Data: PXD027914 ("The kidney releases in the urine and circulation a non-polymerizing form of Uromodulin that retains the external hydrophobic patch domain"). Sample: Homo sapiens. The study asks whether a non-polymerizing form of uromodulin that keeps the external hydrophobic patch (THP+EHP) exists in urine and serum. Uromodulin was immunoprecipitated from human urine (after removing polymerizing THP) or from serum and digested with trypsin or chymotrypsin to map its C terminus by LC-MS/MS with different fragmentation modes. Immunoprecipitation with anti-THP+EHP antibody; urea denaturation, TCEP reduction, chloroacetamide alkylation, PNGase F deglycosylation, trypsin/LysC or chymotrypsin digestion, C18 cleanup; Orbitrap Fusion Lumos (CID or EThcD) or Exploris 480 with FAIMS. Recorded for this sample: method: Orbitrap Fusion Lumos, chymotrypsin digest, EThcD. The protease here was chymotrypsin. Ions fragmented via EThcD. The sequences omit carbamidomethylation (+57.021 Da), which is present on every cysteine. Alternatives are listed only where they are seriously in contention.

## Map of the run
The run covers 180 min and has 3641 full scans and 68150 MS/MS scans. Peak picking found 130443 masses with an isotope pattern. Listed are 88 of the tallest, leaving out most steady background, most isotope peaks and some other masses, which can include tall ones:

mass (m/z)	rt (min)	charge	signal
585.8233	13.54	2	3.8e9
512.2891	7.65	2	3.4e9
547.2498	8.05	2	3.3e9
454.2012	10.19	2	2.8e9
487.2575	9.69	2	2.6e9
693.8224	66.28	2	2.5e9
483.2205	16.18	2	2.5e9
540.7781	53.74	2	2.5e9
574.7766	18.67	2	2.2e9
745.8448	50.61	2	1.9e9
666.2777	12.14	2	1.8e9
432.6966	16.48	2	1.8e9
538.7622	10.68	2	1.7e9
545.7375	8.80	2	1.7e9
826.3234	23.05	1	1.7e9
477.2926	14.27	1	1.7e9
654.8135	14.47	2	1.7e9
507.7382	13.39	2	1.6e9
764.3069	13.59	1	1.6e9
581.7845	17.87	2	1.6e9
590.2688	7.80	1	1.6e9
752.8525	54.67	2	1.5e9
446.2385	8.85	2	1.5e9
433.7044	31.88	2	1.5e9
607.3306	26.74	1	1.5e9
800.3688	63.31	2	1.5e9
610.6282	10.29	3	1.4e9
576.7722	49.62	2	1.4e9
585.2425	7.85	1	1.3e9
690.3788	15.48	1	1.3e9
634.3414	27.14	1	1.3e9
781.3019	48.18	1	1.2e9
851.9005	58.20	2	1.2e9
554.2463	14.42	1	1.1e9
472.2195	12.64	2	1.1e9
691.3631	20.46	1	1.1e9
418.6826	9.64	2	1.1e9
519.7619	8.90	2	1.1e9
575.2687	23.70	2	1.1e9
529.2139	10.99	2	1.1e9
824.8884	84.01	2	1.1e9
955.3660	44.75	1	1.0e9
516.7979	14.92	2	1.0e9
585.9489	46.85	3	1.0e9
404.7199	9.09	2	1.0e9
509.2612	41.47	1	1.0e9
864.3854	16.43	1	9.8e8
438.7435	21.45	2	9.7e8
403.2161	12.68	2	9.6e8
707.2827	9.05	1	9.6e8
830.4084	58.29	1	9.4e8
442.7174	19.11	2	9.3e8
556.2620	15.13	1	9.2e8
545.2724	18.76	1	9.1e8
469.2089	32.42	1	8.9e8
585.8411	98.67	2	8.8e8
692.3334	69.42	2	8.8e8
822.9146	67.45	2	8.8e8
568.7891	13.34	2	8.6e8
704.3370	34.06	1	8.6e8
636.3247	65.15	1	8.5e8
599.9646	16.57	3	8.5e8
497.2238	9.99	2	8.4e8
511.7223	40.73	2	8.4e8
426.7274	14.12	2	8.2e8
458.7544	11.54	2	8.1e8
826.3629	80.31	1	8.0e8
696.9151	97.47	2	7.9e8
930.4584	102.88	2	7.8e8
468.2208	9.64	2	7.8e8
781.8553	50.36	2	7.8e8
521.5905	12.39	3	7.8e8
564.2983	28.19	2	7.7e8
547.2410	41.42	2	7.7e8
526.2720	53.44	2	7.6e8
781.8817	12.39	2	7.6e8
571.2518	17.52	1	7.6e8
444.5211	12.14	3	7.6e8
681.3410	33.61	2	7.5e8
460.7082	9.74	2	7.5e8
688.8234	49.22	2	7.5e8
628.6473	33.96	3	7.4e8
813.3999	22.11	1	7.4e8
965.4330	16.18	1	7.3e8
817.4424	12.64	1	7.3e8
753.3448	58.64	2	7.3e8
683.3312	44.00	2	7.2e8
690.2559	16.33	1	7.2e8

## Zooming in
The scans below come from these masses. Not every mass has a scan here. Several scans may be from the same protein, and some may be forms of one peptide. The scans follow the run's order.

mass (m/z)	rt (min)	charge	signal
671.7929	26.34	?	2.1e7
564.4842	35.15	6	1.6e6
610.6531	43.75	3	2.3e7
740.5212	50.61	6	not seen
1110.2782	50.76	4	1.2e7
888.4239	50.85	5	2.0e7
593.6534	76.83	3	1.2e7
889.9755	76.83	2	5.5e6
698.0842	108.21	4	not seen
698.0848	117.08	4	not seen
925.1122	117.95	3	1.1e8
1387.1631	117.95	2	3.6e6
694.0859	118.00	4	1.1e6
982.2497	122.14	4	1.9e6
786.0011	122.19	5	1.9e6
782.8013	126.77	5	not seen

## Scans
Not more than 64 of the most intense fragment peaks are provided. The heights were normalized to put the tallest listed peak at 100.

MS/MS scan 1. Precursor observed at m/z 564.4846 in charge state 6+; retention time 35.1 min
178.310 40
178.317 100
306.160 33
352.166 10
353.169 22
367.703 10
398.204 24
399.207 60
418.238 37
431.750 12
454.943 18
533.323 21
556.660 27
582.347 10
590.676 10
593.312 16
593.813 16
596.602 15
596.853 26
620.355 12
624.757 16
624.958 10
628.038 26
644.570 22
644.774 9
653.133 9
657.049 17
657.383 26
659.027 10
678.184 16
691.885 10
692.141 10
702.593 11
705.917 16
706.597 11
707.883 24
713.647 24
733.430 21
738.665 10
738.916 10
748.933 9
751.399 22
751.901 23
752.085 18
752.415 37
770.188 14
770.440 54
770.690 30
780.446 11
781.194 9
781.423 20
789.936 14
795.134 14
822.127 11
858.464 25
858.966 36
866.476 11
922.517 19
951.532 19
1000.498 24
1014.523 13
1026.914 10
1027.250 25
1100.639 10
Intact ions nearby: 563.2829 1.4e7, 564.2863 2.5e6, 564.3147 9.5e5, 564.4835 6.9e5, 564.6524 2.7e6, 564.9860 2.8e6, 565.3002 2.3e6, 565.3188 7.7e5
Identified fragments: 866.476 y15++; 1000.498 z8+; 593.312 z10++ +KG; 707.883 z12++ +KT; 751.399 z13++ +S; 858.464 z15++ +TI; 922.517 z16++ +K; 752.085 z20+++; 822.127 z22+++ +LP; 306.160 c2+ +KC; 533.323 c4+ +KV; 620.355 c5+ +S; 367.703 c6++ +N; 431.750 c7++ +K; 705.917 c13++; 770.440 c14++ +E; 556.660 c15+++ +K; 628.038 c17+++ +TI; 657.049 c18+++ +S; 733.430 c20+++ +KT; 795.134 c22+++ +KG; 593.813 z10++ iso1; 657.383 c18+++ iso1; 751.901 z13++ iso1; 752.415 z20+++ iso1; 858.966 z15++ iso1
Candidate peptides:
1) KCKVSNKGLPAPIEKTISKTKGQPREPQVY (probable)
From: Immunoglobulin heavy constant gamma 2 (IGHG2, P01859)

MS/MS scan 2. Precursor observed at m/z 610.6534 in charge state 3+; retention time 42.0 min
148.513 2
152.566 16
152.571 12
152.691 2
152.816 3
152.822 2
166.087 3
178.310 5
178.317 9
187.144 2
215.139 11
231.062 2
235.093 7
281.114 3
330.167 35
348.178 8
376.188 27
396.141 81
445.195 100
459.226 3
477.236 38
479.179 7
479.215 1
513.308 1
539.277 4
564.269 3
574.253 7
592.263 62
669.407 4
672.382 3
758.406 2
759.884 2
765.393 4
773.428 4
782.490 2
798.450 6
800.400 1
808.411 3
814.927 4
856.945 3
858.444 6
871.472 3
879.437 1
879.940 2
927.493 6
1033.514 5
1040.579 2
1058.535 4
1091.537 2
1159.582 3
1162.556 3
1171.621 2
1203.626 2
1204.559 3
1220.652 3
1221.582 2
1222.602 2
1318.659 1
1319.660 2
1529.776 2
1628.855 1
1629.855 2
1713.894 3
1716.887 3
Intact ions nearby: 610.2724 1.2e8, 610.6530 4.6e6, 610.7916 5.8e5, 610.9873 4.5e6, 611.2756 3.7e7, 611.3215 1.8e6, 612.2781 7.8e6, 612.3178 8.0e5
Identified fragments: 759.884 y13++; 808.411 y14++ +P; 539.277 y14+++; 672.382 z6+; 773.428 z7+ +T; 1033.514 z9+ +EM; 1162.556 z10+ +E; 1318.659 z11+ +R; 800.400 z14++ +PPS; 856.945 z15++ +L; 215.139 b2+ +TL; 513.308 c5+; 669.407 c6+ +R; 798.450 c7+ +E; 927.493 c8+ +E; 1058.535 c9+ +M; 1159.582 c10+ +T; 1529.776 c13+ +KNQ; 765.393 c13++; 1628.855 c14+ +V; 814.927 c14++; 858.444 c15++ +S; 1319.660 z11+H+; 1713.894 z15+H+; 187.144 a2+; 1629.855 c14+ iso1
Candidate peptides:
1) TLPPSREEMTKNQVSL (probable)
From: Immunoglobulin heavy constant gamma 2 (IGHG2, P01859) (or a close relative)

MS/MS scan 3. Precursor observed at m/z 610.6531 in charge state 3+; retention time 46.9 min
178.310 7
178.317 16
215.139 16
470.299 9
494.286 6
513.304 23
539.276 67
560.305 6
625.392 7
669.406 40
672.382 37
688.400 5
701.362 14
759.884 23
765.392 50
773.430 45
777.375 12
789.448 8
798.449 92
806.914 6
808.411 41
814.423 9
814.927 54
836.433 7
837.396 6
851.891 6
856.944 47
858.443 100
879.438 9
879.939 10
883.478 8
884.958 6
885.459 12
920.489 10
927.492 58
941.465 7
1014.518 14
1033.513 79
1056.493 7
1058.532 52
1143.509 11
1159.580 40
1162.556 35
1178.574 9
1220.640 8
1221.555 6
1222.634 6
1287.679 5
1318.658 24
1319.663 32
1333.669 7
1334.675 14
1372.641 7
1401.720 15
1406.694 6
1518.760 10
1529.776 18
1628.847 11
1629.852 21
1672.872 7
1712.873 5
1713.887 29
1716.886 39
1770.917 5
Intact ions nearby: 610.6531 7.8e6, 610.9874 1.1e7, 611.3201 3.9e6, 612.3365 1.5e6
The same precursor as scan 2, but 5 min later. The peaks in common include scan 2's y14++, y14+++, z6+, z7+, z9+, z10+, z11+ and z15++.
Identified fragments: 560.305 y5+; 688.400 y6+ +K; 789.448 y7+ +T; 920.489 y8+ +M; 1178.574 y10+ +EE; 1334.675 y11+ +R; 1518.760 y13+ +PS; 759.884 y13++; 808.411 y14++ +P; 539.276 y14+++; 672.382 z6+; 773.430 z7+ +T; 1033.513 z9+ +EM; 1162.556 z10+ +E; 1318.658 z11+ +R; 1712.873 z15+; 856.944 z15++; 215.139 b2+ +TL; 513.304 c5+; 669.406 c6+ +R; 798.449 c7+ +E; 927.492 c8+ +E; 1058.532 c9+ +M; 1159.580 c10+ +T; 1287.679 c11+ +K; 1401.720 c12+ +N; 701.362 c12++; 1529.776 c13+ +Q; 765.392 c13++; 1628.847 c14+ +V; 814.927 c14++; 858.443 c15++ +S; 1319.663 z11+H+; 1406.694 z12+H+; 1713.887 z15+H+; 1629.852 c14+ iso1
Candidate peptides:
1) TLPPSREEMTKNQVSL (secure)
From: Immunoglobulin heavy constant gamma 2 (IGHG2, P01859) (or a close relative)

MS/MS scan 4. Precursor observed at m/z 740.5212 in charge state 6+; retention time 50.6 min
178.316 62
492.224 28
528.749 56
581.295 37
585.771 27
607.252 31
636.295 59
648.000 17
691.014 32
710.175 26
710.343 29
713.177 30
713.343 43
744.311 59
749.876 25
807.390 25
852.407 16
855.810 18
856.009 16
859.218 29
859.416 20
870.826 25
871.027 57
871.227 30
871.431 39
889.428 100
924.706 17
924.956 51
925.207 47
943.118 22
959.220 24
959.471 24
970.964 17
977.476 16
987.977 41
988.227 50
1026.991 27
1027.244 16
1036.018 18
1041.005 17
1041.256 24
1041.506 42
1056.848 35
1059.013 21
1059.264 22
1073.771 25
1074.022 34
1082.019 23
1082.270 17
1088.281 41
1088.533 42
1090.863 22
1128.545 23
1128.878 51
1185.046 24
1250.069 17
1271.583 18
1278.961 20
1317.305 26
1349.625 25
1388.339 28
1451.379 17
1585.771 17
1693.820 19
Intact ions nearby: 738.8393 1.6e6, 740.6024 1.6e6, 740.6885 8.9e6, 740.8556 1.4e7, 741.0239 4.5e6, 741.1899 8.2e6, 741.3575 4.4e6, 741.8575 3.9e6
Identified fragments: 1185.046 z21++; 1349.625 z24++ +TVE; 1056.848 z28+++; 1128.545 z30+++ +NT; 492.224 c4+; 607.252 c5+ +D; 744.311 c6+ +H; 528.749 c9++ +KPS; 585.771 c10++ +N; 1271.583 c11+ +T; 636.295 c11++; 749.876 c13++ +KV; 807.390 c14++ +D; 871.431 c15++ +K; 581.295 c15+++; 648.000 c17+++ +TV; 1036.018 c18++ +E; 691.014 c18+++; 1317.305 c34+++; 1128.878 z30+++ iso1
Candidate peptides:
1) TCNVDHKPSNTKVDKTVERKCCVECPPCPAPPVAGPSVF (probable)
From: Immunoglobulin heavy constant gamma 2 (IGHG2, P01859)

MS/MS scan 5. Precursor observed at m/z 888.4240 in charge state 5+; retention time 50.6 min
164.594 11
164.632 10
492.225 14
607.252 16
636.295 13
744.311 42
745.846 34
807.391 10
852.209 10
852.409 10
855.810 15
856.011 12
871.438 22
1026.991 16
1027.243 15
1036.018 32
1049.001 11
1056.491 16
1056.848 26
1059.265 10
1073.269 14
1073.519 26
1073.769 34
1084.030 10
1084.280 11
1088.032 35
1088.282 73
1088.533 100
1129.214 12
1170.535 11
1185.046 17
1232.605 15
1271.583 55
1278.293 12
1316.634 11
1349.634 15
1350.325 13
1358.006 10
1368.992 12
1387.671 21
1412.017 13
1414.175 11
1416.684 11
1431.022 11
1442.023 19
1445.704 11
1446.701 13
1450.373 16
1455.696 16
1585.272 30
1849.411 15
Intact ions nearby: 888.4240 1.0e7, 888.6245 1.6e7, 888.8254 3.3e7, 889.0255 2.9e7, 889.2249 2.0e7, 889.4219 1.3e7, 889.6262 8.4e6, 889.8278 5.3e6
The same neutral mass as scan 4, at another charge and at about the same time. Recurring here: scan 4's c11+, c11++, c14++, c15++, c18++, z21++, z24++ and z28+++.
Identified fragments: 1185.046 z21++; 1349.634 z24++ +TVE; 1056.848 z28+++; 1232.605 z33+++; 1278.293 z34+++ +H; 1316.634 z35+++ +D; 492.225 c4+; 607.252 c5+ +D; 744.311 c6+ +H; 1056.491 c9+ +KPS; 1170.535 c10+ +N; 1271.583 c11+ +T; 636.295 c11++; 807.391 c14++ +KVD; 871.438 c15++ +K; 1036.018 c18++ +TVE; 1387.671 c23++
Candidate peptides:
1) TCNVDHKPSNTKVDKTVERKCCVECPPCPAPPVAGPSVF (probable)
From: Immunoglobulin heavy constant gamma 2 (IGHG2, P01859)

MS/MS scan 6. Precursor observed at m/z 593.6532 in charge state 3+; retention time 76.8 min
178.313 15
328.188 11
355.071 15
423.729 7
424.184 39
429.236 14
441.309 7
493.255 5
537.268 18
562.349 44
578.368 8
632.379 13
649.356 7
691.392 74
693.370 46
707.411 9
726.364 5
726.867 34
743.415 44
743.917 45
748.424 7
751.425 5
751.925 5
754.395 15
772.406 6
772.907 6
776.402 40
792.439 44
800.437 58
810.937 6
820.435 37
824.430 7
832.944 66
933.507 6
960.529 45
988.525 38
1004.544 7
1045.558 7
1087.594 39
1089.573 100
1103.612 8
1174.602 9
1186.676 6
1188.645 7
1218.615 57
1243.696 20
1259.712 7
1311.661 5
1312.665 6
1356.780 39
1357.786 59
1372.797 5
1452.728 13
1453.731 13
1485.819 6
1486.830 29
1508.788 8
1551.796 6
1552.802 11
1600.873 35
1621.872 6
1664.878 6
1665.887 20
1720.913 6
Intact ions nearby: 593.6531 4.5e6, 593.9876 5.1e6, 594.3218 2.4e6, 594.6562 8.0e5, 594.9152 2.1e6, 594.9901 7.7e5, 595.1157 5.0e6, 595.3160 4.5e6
Identified fragments: 441.309 y4+; 578.368 y5+ +H; 707.411 y6+ +E; 933.507 y8+ +PE; 1004.544 y9+ +A; 1103.612 y10+ +V; 1259.712 y11+ +R; 1372.797 y12+ +L; 751.425 y13++ +E; 562.349 z5+; 691.392 z6+ +E; 820.435 z7+ +E; 988.525 z9+ +AP; 1087.594 z10+ +V; 1243.696 z11+ +R; 1356.780 z12+ +L; 1485.819 z13+ +E; 743.415 z13++; 800.437 z14++ +N; 423.729 b7++; 824.430 b14++; 424.184 c3+ +YNE; 537.268 c4+ +L; 693.370 c5+ +R; 792.439 c6+ +V; 960.529 c8+ +AP; 1089.573 c9+ +E; 1218.615 c10+ +E; 1452.728 c12+ +HP; 726.867 c12++; 1551.796 c13+ +V; 776.402 c13++; 1664.878 c14+ +L; 832.944 c14++; 1357.786 z12+H+; 1486.830 z13+H+; 1600.873 z14+H+; 743.917 z13++ iso1; 751.925 y13++ iso1; 1453.731 c12+ iso1
Candidate peptides:
1) YNELRVAPEEHPVLL (secure)
From: Actin, cytoplasmic 2 (ACTG1, P63261) (or a close relative)

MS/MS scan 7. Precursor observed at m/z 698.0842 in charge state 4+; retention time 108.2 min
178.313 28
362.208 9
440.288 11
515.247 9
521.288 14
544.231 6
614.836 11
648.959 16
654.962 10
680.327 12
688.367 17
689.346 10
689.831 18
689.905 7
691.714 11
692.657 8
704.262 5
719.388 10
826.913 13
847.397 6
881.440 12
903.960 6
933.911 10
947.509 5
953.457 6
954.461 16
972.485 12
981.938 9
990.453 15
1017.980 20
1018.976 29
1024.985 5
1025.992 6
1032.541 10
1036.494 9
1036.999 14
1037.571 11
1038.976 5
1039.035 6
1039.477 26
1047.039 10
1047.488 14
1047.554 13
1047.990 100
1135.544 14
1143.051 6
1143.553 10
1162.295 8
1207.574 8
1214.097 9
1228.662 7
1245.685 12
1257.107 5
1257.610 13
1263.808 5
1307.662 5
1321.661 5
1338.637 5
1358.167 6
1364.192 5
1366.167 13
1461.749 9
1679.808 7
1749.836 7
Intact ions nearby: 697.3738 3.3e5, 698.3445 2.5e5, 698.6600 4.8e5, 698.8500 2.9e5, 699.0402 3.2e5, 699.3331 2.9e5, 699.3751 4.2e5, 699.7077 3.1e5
Identified fragments: 544.231 y9++; 1143.553 y20++; 1321.661 y23++ +ISR; 881.440 y23+++; 1036.494 z18++; 1135.544 z20++ +TP; 521.288 c4+; 719.388 c6+ +TP; 947.509 c8+ +EV; 1307.662 c11+ +TCV; 903.960 c16++; 972.485 c17++ +H; 1036.999 c18++ +E; 1143.051 c20++ +DP; 1207.574 c21++ +E; 1257.107 c22++ +V; 1257.610 c22++ iso1
Candidate peptides:
1) M(ox)ISRTPEVTCVVVDVSHEDPEVQF (secure)
From: Immunoglobulin heavy constant gamma 2 (IGHG2, P01859) (or a close relative)

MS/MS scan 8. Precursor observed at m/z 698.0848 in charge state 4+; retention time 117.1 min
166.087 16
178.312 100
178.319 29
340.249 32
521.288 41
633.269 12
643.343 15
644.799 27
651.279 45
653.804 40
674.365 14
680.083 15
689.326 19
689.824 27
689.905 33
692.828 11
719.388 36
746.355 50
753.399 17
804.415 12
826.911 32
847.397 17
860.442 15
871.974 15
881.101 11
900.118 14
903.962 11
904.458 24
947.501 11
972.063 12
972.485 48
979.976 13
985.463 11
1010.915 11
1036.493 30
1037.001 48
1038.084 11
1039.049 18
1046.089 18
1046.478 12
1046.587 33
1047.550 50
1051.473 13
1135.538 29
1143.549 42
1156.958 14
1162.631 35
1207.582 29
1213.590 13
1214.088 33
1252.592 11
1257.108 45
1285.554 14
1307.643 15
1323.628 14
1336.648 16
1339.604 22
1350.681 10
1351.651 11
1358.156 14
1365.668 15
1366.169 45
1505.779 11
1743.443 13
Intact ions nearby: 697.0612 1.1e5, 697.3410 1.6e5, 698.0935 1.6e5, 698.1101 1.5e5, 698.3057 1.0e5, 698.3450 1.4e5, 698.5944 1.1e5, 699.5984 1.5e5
Same precursor as scan 7, but 9 min later. Shared peaks include scan 7's c16++, c17++, c18++, c21++, c22++, y20++, z18++ and z20++.
Identified fragments: 166.087 y1+ +F; 651.279 y11++; 979.976 y17++; 1143.549 y20++ +TPE; 1285.554 z11+; 1036.493 z18++; 1135.538 z20++ +TP; 1213.590 z21++ +R; 521.288 c4+; 719.388 c6+ +TP; 947.501 c8+ +EV; 1307.643 c11+ +TCV; 1505.779 c13+ +VV; 753.399 c13++; 860.442 c15++ +DV; 903.962 c16++ +S; 972.485 c17++ +H; 1037.001 c18++ +E; 1207.582 c21++ +DPE; 1257.108 c22++ +V; 881.101 c23+++ +Q; 904.458 c16++ iso1; 1214.088 z21++ iso1
Candidate peptides:
1) M(ox)ISRTPEVTCVVVDVSHEDPEVQF (secure)
From: Immunoglobulin heavy constant gamma 2 (IGHG2, P01859) (or a close relative)

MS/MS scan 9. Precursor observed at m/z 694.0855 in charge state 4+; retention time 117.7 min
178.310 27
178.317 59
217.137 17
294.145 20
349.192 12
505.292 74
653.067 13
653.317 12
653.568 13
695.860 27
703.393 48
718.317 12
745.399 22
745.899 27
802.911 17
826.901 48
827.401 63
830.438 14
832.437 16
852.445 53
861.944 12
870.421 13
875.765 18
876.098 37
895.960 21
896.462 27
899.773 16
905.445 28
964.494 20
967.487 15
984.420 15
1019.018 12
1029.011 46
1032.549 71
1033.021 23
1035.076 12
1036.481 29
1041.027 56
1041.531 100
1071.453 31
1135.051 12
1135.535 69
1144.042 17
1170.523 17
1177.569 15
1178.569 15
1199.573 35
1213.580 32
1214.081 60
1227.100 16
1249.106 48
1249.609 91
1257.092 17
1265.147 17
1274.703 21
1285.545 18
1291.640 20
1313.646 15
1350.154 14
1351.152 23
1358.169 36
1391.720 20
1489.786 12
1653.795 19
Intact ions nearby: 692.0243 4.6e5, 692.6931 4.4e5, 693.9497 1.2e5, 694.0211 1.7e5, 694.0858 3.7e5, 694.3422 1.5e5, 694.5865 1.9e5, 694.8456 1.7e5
Against scan 7, this peptide measures about 15.99 Da lighter. Shared peaks include scan 7's z18++ and z20++. Shifted by that mass, divided by the ion's charge: scan 7's c4+ to 505.292, c6+ to 703.393, c11+ to 1291.640, c16++ to 895.960, c17++ to 964.494.
Identified fragments: 294.145 y2+ +QF; 718.317 z6+; 984.420 z8+ +HE; 1071.453 z9+ +S; 1170.523 z10+ +V; 1285.545 z11+ +D; 1036.481 z18++; 1135.535 z20++ +TP; 1213.580 z21++ +R; 1257.092 z22++ +S; 1313.646 z23++ +I; 876.098 z23+++; 827.401 b22+++; 349.192 c3+ +MIS; 505.292 c4+ +R; 703.393 c6+ +TP; 832.437 c7+ +E; 1032.549 c9+ +VT; 1291.640 c11+ +CV; 695.860 c12++ +V; 1489.786 c13+ +V; 745.399 c13++; 802.911 c14++ +D; 852.445 c15++ +V; 895.960 c16++ +S; 964.494 c17++ +H; 1029.011 c18++ +E; 1135.051 c20++ +DP; 1199.573 c21++ +E; 1249.106 c22++ +V; 875.765 c23+++ +Q; 896.462 b8-H2O+; 217.137 a2+; 745.899 c13++ iso1; 1214.081 z21++ iso1; 1249.609 c22++ iso1
Candidate peptides:
1) MISRTPEVTCVVVDVSHEDPEVQF (secure)
From: Immunoglobulin heavy constant gamma 2 (IGHG2, P01859) (or a close relative)

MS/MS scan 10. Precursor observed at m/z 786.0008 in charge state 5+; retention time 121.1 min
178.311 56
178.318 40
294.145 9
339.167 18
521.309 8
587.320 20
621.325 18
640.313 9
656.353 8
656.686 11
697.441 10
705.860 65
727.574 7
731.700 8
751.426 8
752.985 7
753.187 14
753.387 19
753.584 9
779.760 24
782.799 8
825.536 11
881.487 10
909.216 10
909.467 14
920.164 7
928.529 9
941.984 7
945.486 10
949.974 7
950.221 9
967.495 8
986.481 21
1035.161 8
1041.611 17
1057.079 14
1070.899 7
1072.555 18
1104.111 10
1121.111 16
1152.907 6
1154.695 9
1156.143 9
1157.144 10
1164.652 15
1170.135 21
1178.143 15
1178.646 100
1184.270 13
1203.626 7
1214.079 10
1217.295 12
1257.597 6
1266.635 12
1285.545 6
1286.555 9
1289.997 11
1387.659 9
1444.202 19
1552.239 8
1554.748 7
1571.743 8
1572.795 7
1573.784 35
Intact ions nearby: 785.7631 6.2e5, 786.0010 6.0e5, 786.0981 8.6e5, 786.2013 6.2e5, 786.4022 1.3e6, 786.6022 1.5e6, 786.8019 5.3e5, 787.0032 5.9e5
Identified fragments: 294.145 y2+ +QF; 1285.545 z11+; 697.441 c6+; 825.536 c7+ +K; 1041.611 c9+ +DT; 521.309 c9++; 1154.695 c10+ +L; 751.426 c13++ +M(ox)IS; 928.529 c16++ +RTP; 881.487 c23+++; 1184.270 c31+++; 1217.295 c32+++ +V; 1286.555 z11+H+
Candidate peptides:
1) LFPPKPKDTLM(ox)ISRTPEVTCVVVDVSHEDPEVQF (probable)
From: Immunoglobulin heavy constant gamma 2 (IGHG2, P01859) (or a close relative)

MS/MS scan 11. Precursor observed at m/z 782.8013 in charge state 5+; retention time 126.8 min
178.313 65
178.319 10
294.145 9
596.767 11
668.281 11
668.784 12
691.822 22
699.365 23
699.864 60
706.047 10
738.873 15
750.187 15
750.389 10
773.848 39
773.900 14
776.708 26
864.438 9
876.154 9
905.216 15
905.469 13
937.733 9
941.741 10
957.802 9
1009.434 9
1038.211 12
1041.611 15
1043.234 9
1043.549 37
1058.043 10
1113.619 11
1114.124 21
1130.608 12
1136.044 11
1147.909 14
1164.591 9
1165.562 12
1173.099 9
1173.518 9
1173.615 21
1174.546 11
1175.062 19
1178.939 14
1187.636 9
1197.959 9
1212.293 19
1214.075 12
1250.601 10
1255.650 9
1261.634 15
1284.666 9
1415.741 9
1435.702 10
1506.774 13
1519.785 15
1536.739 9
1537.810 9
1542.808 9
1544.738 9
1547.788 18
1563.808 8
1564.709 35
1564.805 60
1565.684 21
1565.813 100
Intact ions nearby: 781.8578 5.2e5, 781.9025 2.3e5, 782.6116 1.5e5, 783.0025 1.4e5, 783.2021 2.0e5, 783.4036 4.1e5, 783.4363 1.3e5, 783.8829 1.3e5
Compared with scan 10, the neutral mass is about 16.00 Da lighter. The peaks in common include scan 10's c9+ and y2+. Moved by the same mass, divided by the ion's charge: that scan's c23+++ to 876.154, c31+++ to 1178.939.
Identified fragments: 294.145 y2+ +QF; 1435.702 z25++; 1041.611 c9+; 876.154 c23+++; 1178.939 c31+++; 691.822 y12-H2O++
Candidate peptides:
1) LFPPKPKDTLMISRTPEVTCVVVDVSHEDPEVQF (uncertain)
From: Immunoglobulin heavy constant gamma 2 (IGHG2, P01859) (or a close relative), if the peptide is right

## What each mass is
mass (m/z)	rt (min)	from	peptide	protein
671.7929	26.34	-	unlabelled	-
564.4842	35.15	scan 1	KCKVSNKGLPAPIEKTISKTKGQPREPQVY	IGHG2
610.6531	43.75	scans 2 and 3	TLPPSREEMTKNQVSL	IGHG2 (or a close relative)
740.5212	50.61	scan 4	TCNVDHKPSNTKVDKTVERKCCVECPPCPAPPVAGPSVF	IGHG2
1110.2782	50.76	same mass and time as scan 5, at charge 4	TCNVDHKPSNTKVDKTVERKCCVECPPCPAPPVAGPSVF	IGHG2
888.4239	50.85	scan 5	TCNVDHKPSNTKVDKTVERKCCVECPPCPAPPVAGPSVF	IGHG2
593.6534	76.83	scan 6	YNELRVAPEEHPVLL	ACTG1 (or a close relative)
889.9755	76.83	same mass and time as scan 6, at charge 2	YNELRVAPEEHPVLL	ACTG1 (or a close relative)
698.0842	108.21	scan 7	M(ox)ISRTPEVTCVVVDVSHEDPEVQF	IGHG2 (or a close relative)
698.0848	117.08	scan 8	M(ox)ISRTPEVTCVVVDVSHEDPEVQF	IGHG2 (or a close relative)
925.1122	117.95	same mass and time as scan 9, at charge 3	MISRTPEVTCVVVDVSHEDPEVQF	IGHG2 (or a close relative)
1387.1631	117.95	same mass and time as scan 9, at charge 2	MISRTPEVTCVVVDVSHEDPEVQF	IGHG2 (or a close relative)
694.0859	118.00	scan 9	MISRTPEVTCVVVDVSHEDPEVQF	IGHG2 (or a close relative)
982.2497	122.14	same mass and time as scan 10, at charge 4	LFPPKPKDTLM(ox)ISRTPEVTCVVVDVSHEDPEVQF	IGHG2 (or a close relative)
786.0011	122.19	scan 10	LFPPKPKDTLM(ox)ISRTPEVTCVVVDVSHEDPEVQF	IGHG2 (or a close relative)
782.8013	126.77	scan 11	LFPPKPKDTLMISRTPEVTCVVVDVSHEDPEVQF (uncertain)	IGHG2 (or a close relative), if the peptide is right

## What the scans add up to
- Scans 1, 2, 3, 4, 5, 7, 8, 9 and 10: 5 peptides of Immunoglobulin heavy constant gamma 2 (IGHG2, P01859). These scans cover residues 82-154 and 199-244 of its 395 residues. 3 of the peptides could also come from a close relative. Scan 11 may belong here too.